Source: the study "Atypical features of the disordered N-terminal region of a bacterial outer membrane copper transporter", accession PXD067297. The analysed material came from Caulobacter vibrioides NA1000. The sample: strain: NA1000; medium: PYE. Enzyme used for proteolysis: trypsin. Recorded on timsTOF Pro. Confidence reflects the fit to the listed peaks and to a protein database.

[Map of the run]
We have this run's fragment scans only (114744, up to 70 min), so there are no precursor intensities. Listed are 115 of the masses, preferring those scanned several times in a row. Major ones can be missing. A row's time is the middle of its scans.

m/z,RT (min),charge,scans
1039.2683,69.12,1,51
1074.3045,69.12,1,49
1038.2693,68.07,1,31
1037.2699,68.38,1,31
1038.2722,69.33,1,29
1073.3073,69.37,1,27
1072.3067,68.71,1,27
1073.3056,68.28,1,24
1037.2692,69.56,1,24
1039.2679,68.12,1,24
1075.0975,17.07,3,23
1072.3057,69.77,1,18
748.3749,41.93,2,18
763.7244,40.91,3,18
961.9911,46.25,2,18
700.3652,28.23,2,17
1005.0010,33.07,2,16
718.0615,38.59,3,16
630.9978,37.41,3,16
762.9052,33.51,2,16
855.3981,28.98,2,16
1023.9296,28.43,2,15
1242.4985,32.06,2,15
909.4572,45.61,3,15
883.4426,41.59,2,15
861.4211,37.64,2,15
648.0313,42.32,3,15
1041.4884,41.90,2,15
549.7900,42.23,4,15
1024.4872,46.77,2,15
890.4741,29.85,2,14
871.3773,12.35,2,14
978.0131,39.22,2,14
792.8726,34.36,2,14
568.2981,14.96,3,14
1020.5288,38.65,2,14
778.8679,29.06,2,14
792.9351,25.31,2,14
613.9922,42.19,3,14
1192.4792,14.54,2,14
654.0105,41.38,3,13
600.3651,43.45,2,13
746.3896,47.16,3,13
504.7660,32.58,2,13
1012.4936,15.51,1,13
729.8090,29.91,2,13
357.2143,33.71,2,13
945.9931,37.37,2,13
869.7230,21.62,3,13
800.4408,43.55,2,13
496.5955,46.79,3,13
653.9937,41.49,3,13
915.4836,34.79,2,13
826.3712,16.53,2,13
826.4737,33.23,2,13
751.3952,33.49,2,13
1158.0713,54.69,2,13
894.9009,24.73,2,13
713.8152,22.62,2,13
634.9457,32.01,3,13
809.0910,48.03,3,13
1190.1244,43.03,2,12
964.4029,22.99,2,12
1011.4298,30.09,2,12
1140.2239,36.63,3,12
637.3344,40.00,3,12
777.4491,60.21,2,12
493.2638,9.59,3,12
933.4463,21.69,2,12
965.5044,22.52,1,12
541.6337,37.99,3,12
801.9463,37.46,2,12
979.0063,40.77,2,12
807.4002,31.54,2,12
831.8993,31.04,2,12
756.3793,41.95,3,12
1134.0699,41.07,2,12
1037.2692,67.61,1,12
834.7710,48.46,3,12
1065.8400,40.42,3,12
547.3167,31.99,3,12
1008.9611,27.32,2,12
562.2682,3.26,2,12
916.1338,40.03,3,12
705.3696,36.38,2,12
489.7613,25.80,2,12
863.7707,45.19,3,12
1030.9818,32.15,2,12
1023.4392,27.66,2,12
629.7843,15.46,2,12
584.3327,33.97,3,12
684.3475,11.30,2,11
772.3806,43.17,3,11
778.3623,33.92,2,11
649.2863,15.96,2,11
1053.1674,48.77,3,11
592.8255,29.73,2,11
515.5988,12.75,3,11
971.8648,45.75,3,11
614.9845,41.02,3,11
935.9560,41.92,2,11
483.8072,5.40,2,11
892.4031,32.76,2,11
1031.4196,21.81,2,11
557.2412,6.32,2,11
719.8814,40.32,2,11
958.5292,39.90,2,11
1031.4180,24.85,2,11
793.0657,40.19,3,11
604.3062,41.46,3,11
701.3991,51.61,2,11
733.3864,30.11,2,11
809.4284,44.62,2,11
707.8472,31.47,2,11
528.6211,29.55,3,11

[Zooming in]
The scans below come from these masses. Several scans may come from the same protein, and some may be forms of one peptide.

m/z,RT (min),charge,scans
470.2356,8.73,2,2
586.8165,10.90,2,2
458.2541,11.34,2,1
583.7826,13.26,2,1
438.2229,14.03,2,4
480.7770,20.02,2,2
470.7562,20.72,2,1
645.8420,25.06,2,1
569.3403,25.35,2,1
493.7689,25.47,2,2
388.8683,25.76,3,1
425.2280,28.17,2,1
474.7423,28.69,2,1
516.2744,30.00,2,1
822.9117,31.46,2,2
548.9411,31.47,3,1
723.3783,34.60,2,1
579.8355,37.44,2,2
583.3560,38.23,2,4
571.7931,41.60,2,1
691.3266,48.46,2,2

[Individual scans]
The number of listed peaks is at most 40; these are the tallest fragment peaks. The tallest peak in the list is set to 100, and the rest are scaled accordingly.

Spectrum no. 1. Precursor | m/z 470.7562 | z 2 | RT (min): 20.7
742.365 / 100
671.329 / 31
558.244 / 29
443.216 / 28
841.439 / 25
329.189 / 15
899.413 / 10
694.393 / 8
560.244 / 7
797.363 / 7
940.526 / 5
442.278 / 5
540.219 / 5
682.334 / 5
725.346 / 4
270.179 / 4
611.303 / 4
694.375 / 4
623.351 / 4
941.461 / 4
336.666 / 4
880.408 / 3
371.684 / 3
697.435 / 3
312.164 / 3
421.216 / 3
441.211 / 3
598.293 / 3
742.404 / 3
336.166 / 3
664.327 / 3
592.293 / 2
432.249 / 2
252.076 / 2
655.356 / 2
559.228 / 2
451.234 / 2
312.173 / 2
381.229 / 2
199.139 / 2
Fragment matches: b2 = 199.139; b3 = 270.179; y2 = 312.173; y5^2 = 336.166; y6^2 = 371.684; y7^2 = 421.216; y3 = 443.216; y4 = 558.244; y5 = 671.329; y6-17 = 725.346; y6 = 742.365; y7 = 841.439
Rank 1: VVALDMHR
Match confidence: 99%
Source protein: Histidine protein kinase DivJ (divJ, Q03228)

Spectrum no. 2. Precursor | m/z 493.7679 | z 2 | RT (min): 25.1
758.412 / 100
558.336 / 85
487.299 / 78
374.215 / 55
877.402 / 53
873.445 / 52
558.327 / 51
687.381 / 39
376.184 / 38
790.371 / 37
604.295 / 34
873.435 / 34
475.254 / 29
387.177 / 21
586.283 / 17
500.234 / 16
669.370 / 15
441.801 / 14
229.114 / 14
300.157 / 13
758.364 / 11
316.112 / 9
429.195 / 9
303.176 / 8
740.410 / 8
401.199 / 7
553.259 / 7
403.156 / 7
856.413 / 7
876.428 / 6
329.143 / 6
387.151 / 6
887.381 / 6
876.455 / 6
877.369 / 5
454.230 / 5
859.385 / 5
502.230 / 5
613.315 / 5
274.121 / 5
Fragment matches: b3 = 300.157; y3 = 303.176; DAE internal = 316.112; y4 = 374.215; DAEA internal = 387.151; b4 = 429.195; y5 = 487.299; b5 = 500.234; y6 = 558.336; b6 = 613.315; y7-18 = 669.370; y7 = 687.381; y8-18 = 740.410; y8 = 758.412; y9-17 = 856.413; y9 = 873.445
Rank 1: IDAEALAAGR
Match confidence: 99%
Source protein: Histidine protein kinase DivJ (divJ, Q03228)

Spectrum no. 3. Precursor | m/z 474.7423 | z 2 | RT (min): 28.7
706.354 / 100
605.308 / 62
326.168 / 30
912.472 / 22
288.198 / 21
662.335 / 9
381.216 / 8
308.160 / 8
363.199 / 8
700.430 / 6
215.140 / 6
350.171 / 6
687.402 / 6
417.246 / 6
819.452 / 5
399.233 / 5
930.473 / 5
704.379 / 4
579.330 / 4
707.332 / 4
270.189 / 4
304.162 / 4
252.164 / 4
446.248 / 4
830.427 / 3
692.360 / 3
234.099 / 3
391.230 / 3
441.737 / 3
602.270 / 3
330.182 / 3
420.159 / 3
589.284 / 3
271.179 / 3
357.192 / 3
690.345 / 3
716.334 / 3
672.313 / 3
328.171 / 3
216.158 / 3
Fragment matches: a2 = 215.140; y2-17 = 271.179; b3-18 = 326.168; y3-18 = 399.233; y3 = 417.246; y5 = 605.308; y6 = 706.354; y7 = 819.452
Rank 1: ELTMGELR
Match confidence: 99%
Source protein: YjgP/YjgQ family membrane permease (CCNA_01214, A0A0H3C6S8)

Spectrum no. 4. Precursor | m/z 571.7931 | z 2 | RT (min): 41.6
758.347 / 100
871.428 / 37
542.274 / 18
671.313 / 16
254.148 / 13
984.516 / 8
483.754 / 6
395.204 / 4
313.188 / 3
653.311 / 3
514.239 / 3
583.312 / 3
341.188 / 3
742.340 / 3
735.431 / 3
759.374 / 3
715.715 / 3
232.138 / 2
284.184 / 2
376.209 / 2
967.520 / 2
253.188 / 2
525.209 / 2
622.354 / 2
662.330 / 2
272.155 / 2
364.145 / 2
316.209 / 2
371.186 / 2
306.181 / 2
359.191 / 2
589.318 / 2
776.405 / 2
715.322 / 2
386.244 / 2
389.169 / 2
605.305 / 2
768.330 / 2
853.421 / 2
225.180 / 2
Fragment matches: y2 = 232.138; b3-18 = 254.148; b3 = 272.155; y3 = 395.204; y8-18^2 = 483.754; y4 = 542.274; b6-18 = 583.312; y5-18 = 653.311; y5 = 671.313; y6 = 758.347; y7-18 = 853.421; y7 = 871.428; y8 = 984.516
Rank 1: GTLLSEFYGR
Match confidence: 99%
Source protein: YjgP/YjgQ family membrane permease (CCNA_01214, A0A0H3C6S8)

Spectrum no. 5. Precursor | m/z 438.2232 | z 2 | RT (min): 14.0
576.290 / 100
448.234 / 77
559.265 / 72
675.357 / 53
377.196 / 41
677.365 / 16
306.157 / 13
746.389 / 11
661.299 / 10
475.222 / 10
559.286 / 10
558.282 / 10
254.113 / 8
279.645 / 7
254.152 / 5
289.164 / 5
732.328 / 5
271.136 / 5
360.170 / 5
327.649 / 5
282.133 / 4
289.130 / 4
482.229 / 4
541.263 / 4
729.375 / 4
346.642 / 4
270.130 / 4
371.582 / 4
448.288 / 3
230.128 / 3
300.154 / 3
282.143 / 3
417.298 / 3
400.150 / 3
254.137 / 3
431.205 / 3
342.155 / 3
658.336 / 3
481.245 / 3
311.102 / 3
Fragment matches: QAA internal = 271.136; b3-18 = 282.143; y2-17 = 289.130; b3 = 300.154; y2 = 306.157; y3-17 = 360.170; y3 = 377.196; y4-17 = 431.205; y4 = 448.234; b5-18 = 481.245; b5-17 = 482.229; y5-17 = 559.265; y5 = 576.290; y6-17 = 658.336; y6 = 675.357; y7-17 = 729.375; y7 = 746.389
Rank 1: EAVQAAMR
Match confidence: 99%
Source protein: Histidine protein kinase DivJ (divJ, Q03228)

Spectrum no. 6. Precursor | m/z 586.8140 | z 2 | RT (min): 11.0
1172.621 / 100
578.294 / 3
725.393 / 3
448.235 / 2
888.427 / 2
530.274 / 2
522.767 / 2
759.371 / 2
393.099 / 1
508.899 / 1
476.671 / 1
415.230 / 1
Fragment matches: y4 = 448.235; y9^2 = 522.767; b6 = 725.393; y8 = 888.427; p = 1172.621
Rank 1: KREPVDMAAR
Match confidence: 90%
Source protein: Uncharacterized protein (CCNA_02746, A0A0H3CBE8)

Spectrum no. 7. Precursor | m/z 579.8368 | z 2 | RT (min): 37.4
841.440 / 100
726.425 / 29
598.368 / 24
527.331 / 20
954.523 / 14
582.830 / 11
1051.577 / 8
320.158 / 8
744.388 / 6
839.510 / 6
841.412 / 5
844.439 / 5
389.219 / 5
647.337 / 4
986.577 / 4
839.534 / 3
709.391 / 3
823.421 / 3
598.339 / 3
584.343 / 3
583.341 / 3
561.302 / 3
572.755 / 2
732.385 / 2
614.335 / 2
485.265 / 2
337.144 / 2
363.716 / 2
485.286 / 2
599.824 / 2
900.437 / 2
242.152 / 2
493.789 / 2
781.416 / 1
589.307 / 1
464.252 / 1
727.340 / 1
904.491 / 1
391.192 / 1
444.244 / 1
Fragment matches: b3 = 320.158; y7^2 = 363.716; FLQ internal = 389.219; y9^2 = 493.789; y5 = 527.331; b5 = 561.302; y6 = 598.368; b6-18 = 614.335; y7 = 726.425; y8 = 839.510; y9 = 986.577
Rank 1: TAFLQAPALAR
Match confidence: 99%
Source protein: Uncharacterized protein (CCNA_02746, A0A0H3CBE8)

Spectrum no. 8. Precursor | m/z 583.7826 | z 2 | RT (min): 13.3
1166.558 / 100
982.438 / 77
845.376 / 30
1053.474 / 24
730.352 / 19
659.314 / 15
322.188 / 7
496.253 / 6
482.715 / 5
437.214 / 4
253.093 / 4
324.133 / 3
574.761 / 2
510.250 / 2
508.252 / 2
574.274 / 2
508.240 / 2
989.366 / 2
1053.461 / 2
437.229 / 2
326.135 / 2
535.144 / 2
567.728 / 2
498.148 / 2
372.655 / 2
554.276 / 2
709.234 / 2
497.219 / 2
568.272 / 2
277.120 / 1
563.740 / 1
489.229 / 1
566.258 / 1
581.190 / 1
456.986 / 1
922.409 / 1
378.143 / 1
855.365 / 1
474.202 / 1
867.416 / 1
Fragment matches: HD internal = 253.093; b3 = 322.188; AHD internal = 324.133; b4 = 437.214; y8-18^2 = 482.715; y4 = 496.253; b5 = 508.252; y5 = 659.314; y6 = 730.352; y7 = 845.376; y8 = 982.438; y9 = 1053.474; p = 1166.558
Rank 1: IAHDAYGTYR
Match confidence: 99%
Source protein: YjgP/YjgQ family membrane permease (CCNA_01214, A0A0H3C6S8)

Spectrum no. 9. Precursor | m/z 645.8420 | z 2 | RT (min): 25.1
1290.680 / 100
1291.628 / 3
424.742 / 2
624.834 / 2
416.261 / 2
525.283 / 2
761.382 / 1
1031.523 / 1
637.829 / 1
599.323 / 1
Fragment matches: y3 = 416.261; y6^2 = 424.742; b5 = 599.323; y8-17 = 1031.523; p = 1290.680
Rank 1: IEAERFELQR
Match confidence: 90%
Source protein: Histidine protein kinase DivJ (divJ, Q03228)

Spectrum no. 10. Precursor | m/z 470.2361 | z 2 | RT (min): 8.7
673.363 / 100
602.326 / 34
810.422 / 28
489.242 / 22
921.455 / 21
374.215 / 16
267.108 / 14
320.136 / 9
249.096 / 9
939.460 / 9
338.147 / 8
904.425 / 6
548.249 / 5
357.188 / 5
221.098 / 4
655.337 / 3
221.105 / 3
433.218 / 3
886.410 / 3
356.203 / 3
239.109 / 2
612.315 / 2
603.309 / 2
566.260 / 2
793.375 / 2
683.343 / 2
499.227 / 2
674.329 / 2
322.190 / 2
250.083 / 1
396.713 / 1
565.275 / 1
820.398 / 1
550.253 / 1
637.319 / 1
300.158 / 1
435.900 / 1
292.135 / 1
Fragment matches: b2-18 = 249.096; b2 = 267.108; ALD internal = 300.158; b3-18 = 320.136; HAL internal = 322.190; b3 = 338.147; y3-18 = 356.203; y3-17 = 357.188; y3 = 374.215; y7-18^2 = 396.713; b4-18 = 433.218; y4 = 489.242; b5-18 = 548.249; b5 = 566.260; y5 = 602.326; y6 = 673.363; y7 = 810.422; p = 939.460
Rank 1: EHALDQAR
Match confidence: 99%
Source protein: Histidine protein kinase DivJ (divJ, Q03228)

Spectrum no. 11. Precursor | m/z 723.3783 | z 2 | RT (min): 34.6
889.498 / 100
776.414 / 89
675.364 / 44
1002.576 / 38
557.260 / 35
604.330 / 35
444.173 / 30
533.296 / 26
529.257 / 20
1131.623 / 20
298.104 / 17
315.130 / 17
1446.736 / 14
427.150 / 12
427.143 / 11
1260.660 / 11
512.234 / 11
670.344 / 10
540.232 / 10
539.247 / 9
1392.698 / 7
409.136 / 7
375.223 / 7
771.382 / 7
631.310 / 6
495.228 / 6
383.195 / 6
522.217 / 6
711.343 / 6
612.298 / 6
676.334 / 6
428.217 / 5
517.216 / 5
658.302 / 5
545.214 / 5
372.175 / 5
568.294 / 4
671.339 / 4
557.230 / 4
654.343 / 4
Fragment matches: b3-17 = 298.104; b3 = 315.130; EEI internal = 372.175; y3 = 375.223; b4-17 = 427.143; b4 = 444.173; y5 = 533.296; b5-18 = 539.247; b5-17 = 540.232; b5 = 557.260; y6 = 604.330; b6 = 670.344; y7 = 675.364; b7 = 771.382; y8 = 776.414; y9 = 889.498; y10 = 1002.576; y11 = 1131.623; y12 = 1260.660
Rank 1: GQEEIITAASADLK
Match confidence: 99%
Source protein: YjgP/YjgQ family membrane permease (CCNA_01214, A0A0H3C6S8)

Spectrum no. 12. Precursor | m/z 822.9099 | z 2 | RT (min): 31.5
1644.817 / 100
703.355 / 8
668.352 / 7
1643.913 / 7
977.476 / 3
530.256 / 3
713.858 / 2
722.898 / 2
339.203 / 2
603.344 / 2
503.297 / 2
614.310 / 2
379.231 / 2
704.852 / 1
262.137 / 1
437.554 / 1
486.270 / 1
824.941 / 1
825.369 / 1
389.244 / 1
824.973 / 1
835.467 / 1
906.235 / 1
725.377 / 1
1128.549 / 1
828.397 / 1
Fragment matches: y4-18 = 486.270; y5 = 603.344; y11^2 = 614.310; b6 = 668.352; y13-18^2 = 704.852; y13^2 = 713.858; b7 = 725.377; y9 = 977.476; p = 1644.817
Rank 1: AFAQLHGGEMVIESR
Match confidence: 90%
Source protein: Histidine protein kinase DivJ (divJ, Q03228)

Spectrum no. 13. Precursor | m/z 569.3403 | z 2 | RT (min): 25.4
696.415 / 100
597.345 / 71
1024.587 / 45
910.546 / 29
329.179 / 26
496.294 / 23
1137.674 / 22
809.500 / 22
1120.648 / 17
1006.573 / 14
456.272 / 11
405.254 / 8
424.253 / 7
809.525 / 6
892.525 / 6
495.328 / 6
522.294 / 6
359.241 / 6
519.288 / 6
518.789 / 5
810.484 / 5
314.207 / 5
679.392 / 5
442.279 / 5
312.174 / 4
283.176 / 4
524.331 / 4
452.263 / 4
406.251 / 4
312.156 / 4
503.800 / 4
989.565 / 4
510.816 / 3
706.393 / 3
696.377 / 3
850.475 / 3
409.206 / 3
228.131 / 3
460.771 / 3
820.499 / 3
Fragment matches: b2 = 228.131; b3-17 = 312.156; TLV internal = 314.207; b3 = 329.179; y3 = 359.241; y7^2 = 405.254; b4-18 = 424.253; y4 = 496.294; y9-18^2 = 503.800; y5 = 597.345; y6-17 = 679.392; y6 = 696.415; y7 = 809.500; b8 = 850.475; y8-18 = 892.525; y8 = 910.546; y9-18 = 1006.573; y9 = 1024.587; p = 1137.674
Rank 1: INTLVTHALR
Match confidence: 99%
Source protein: YjgP/YjgQ family membrane permease (CCNA_01214, A0A0H3C6S8)

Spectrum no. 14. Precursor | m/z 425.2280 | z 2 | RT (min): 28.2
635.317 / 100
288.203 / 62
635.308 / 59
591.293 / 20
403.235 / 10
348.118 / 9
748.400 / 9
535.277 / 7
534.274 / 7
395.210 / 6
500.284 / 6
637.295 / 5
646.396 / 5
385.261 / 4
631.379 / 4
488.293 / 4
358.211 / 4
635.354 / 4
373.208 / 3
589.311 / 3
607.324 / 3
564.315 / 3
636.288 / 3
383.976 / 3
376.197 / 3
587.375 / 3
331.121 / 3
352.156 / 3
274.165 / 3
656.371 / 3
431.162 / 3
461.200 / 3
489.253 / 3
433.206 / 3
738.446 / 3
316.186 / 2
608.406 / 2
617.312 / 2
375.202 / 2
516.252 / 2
Fragment matches: y2 = 288.203; b3 = 316.186; y3 = 403.235; y4 = 534.274; y5-18 = 617.312; y5 = 635.317; y6 = 748.400
Rank 1: TITMDLR
Match confidence: 99%
Source protein: YjgP/YjgQ family membrane permease (CCNA_01214, A0A0H3C6S8)

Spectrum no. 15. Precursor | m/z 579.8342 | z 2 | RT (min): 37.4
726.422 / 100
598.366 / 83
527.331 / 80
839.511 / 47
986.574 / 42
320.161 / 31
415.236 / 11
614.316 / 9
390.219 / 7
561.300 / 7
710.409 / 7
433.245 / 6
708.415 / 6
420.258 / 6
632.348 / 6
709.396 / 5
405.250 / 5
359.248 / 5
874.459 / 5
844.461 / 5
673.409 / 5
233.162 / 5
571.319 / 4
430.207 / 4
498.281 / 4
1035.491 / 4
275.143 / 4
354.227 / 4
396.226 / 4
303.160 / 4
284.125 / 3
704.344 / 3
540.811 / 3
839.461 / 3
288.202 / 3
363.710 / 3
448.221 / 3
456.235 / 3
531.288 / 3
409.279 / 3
Same precursor as scan 7 and at about the same time. The peaks in common include scan 7's b3, b5, y5, y6, y7, y7^2, y8 and y9.
Fragment matches: b3 = 320.161; y7^2 = 363.710; a4 = 405.250; b4-18 = 415.236; y8^2 = 420.258; b4 = 433.245; y5 = 527.331; b5 = 561.300; p-17^2 = 571.319; y6 = 598.366; b6 = 632.348; y7-17 = 709.396; y7 = 726.422; y8 = 839.511; y9 = 986.574
Rank 1: TAFLQAPALAR
Match confidence: 99%
Source protein: Uncharacterized protein (CCNA_02746, A0A0H3CBE8)

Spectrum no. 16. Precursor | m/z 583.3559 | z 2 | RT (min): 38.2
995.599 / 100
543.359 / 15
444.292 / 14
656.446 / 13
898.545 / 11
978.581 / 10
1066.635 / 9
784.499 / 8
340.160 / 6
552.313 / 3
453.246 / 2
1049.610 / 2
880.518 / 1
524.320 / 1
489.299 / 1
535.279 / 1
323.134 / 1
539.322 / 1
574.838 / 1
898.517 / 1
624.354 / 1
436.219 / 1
Fragment matches: PNQ internal = 340.160; y4 = 444.292; PNQL internal = 453.246; y5 = 543.359; PNQLV internal = 552.313; p-17^2 = 574.838; y6 = 656.446; y7 = 784.499; y8 = 898.545; y9 = 995.599; y10-17 = 1049.610; y10 = 1066.635
Rank 1: VAPNQLVGVLR
Match confidence: 99%
Source protein: Histidine protein kinase DivJ (divJ, Q03228)

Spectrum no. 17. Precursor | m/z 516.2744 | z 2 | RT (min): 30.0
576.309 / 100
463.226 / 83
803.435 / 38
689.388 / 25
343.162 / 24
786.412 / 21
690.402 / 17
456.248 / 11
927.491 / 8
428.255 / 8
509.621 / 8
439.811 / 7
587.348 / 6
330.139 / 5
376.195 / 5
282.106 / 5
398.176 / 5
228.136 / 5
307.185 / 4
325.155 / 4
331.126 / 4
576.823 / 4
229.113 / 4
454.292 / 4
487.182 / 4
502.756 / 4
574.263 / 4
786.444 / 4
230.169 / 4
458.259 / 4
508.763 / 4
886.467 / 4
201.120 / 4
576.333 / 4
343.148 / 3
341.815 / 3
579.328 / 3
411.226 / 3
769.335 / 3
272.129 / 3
Fragment matches: a2 = 201.120; LN internal = 228.136; b3-18 = 325.155; b3 = 343.162; y3 = 376.195; b4 = 456.248; y4 = 463.226; y5 = 576.309; y6 = 689.388; y7-17 = 786.412; y7 = 803.435
Rank 1: DLNLISSNR
Match confidence: 99%
Source protein: Uncharacterized protein (CCNA_02746, A0A0H3CBE8)

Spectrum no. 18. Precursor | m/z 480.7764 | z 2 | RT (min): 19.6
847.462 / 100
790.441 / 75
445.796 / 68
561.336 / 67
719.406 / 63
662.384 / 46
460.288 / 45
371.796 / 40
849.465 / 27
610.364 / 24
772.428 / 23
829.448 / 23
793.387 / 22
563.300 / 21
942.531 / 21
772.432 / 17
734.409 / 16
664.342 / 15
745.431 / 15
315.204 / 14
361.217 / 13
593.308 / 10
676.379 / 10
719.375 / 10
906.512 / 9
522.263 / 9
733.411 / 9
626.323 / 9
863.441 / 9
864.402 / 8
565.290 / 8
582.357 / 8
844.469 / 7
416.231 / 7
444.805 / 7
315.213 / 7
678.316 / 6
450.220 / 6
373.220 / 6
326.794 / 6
Fragment matches: y3 = 361.217; y4 = 460.288; y5 = 561.336; y6 = 662.384; y7 = 719.406; y8-18 = 772.432; y8 = 790.441; y9-18 = 829.448; y9 = 847.462
Rank 1: LGAGTTVSVR
Match confidence: 99%
Source protein: Histidine protein kinase DivJ (divJ, Q03228)

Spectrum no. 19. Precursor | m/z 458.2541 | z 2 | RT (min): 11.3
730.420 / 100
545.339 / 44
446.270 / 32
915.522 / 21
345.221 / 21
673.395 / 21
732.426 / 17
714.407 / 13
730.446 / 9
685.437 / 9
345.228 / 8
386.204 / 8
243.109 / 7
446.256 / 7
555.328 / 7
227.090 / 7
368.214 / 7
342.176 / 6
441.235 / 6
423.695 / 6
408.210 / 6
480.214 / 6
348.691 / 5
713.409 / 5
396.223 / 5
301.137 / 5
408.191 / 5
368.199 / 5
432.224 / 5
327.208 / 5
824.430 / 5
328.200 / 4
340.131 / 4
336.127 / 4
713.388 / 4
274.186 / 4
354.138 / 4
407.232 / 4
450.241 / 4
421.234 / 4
Fragment matches: b3 = 243.109; y2 = 274.186; y3-17 = 328.200; y3 = 345.221; b4-17 = 354.138; GQVT internal = 386.204; y8-17^2 = 421.234; y4 = 446.270; y5 = 545.339; y6 = 673.395; y7-17 = 713.388; y7 = 730.420
Rank 1: GQGQVTAVR
Match confidence: 99%
Source protein: Histidine protein kinase DivJ (divJ, Q03228)

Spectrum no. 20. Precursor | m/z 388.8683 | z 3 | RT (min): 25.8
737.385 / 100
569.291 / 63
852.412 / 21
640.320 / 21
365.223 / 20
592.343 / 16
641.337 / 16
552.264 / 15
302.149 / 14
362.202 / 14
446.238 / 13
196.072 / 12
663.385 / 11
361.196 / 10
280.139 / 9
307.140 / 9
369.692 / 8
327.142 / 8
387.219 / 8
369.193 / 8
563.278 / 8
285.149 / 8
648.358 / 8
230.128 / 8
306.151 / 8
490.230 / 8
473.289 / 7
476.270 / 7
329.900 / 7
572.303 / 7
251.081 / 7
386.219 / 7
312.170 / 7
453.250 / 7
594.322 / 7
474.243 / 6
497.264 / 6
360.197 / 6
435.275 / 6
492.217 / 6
Fragment matches: AHA internal = 280.139; y4^2 = 285.149; y2 = 361.196; y6^2 = 369.193; y8-18^2 = 474.243; y4-17 = 552.264; y4 = 569.291; y6 = 737.385; y7 = 852.412
Rank 1: AAGLDPAHAWR
Match confidence: 99%
Source protein: Histidine protein kinase DivJ (divJ, Q03228)

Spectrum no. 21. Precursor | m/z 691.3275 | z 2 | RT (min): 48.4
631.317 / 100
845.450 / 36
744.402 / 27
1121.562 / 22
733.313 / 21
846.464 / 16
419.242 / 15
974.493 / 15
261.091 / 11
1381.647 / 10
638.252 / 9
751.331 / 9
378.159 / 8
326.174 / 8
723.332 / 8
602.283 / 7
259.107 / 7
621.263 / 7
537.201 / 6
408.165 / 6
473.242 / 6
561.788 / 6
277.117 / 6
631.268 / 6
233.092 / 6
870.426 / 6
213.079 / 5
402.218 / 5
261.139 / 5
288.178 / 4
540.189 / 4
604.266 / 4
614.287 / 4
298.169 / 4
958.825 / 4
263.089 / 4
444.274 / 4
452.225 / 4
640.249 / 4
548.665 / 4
Fragment matches: a2 = 233.092; EF-18 internal = 259.107; b2 = 261.091; EF internal = 277.117; y3-17 = 402.218; b3 = 408.165; y3 = 419.242; b4 = 537.201; y5-17 = 614.287; y5 = 631.317; b5 = 638.252; a6 = 723.332; b6-18 = 733.313; y6 = 744.402; b6 = 751.331; y7 = 845.450; y8 = 974.493; y9 = 1121.562; p = 1381.647
Rank 1: MEFETLPDPFR
Match confidence: 99%
Source protein: a variant or close relative of Histidine protein kinase DivJ (divJ, Q03228)

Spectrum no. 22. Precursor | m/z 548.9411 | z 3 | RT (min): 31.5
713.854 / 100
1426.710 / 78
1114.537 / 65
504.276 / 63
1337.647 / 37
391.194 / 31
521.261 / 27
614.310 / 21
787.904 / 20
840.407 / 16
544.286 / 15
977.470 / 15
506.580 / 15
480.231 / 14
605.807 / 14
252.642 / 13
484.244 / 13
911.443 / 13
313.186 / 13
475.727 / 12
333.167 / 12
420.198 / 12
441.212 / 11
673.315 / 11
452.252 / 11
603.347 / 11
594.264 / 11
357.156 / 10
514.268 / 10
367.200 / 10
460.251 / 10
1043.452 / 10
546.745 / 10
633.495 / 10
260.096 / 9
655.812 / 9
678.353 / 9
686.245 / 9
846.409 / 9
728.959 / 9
The same neutral mass as scan 12, at another charge and at about the same time. The peaks in common include scan 12's y5, y9, y11^2 and y13^2.
Fragment matches: y4^2 = 252.642; AQL internal = 313.186; y3 = 391.194; FAQL internal = 460.251; y9-18^2 = 480.231; y4 = 504.276; b5-17 = 514.268; y5 = 603.347; y11^2 = 614.310; y13^2 = 713.854; y7-17 = 846.409; b9 = 911.443; y9 = 977.470; y10 = 1114.537; y12-18 = 1337.647; y13 = 1426.710
Rank 1: AFAQLHGGEMVIESR
Match confidence: 99%
Source protein: Histidine protein kinase DivJ (divJ, Q03228)

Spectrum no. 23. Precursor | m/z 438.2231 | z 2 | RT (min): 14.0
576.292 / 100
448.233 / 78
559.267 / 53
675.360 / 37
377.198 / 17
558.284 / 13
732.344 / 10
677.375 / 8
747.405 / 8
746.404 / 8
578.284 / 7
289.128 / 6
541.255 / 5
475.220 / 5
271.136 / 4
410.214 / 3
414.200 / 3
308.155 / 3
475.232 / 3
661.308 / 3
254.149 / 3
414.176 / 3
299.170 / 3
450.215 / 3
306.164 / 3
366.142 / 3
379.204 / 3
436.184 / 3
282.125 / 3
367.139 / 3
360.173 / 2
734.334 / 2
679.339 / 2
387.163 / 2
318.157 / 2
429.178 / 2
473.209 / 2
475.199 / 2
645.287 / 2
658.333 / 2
The same precursor as scan 5 and at about the same time. The peaks in common include that scan's y2, y3, y4, y5, y6 and y7.
Fragment matches: y2-17 = 289.128; AVQ internal = 299.170; y2 = 306.164; y3-17 = 360.173; y3 = 377.198; y4 = 448.233; y5-17 = 559.267; y5 = 576.292; y6-17 = 658.333; y6 = 675.360; y7 = 746.404
Rank 1: EAVQAAMR
Match confidence: 99%
Source protein: Histidine protein kinase DivJ (divJ, Q03228)

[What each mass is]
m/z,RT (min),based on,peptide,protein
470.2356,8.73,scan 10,EHALDQAR,divJ
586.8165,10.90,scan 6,KREPVDMAAR,Uncharacterized protein (A0A0H3CBE8)
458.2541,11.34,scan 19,GQGQVTAVR,divJ
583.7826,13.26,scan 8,IAHDAYGTYR,YjgP/YjgQ family membrane permease (A0A0H3C6S8)
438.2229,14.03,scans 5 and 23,EAVQAAMR,divJ
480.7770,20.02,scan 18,LGAGTTVSVR,divJ
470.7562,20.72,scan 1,VVALDMHR,divJ
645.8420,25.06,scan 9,IEAERFELQR,divJ
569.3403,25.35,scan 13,INTLVTHALR,YjgP/YjgQ family membrane permease (A0A0H3C6S8)
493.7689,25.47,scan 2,IDAEALAAGR,divJ
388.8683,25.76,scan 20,AAGLDPAHAWR,divJ
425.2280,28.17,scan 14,TITMDLR,YjgP/YjgQ family membrane permease (A0A0H3C6S8)
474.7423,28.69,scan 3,ELTMGELR,YjgP/YjgQ family membrane permease (A0A0H3C6S8)
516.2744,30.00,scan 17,DLNLISSNR,Uncharacterized protein (A0A0H3CBE8)
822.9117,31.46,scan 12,AFAQLHGGEMVIESR,divJ
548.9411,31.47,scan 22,AFAQLHGGEMVIESR,divJ
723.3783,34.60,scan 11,GQEEIITAASADLK,YjgP/YjgQ family membrane permease (A0A0H3C6S8)
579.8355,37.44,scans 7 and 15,TAFLQAPALAR,Uncharacterized protein (A0A0H3CBE8)
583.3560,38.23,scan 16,VAPNQLVGVLR,divJ
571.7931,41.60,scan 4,GTLLSEFYGR,YjgP/YjgQ family membrane permease (A0A0H3C6S8)
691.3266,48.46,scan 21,MEFETLPDPFR,a variant or close relative of divJ

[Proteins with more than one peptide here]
- Scans 1, 2, 5, 9, 10, 12, 16, 18, 19, 20, 21, 22 and 23: 11 peptides of Histidine protein kinase DivJ (divJ, Q03228) or of its close relatives.
- Scans 3, 4, 8, 11, 13 and 14: 6 peptides of YjgP/YjgQ family membrane permease (CCNA_01214, A0A0H3C6S8). These scans cover residues 192-205, 212-218, 223-232, 261-268, 281-290 and 386-395 of its 406 residues.
- Scans 6, 7, 15 and 17: 3 peptides of Uncharacterized protein (CCNA_02746, A0A0H3CBE8). These scans cover residues 2-12, 81-90 and 174-182 of its 338 residues.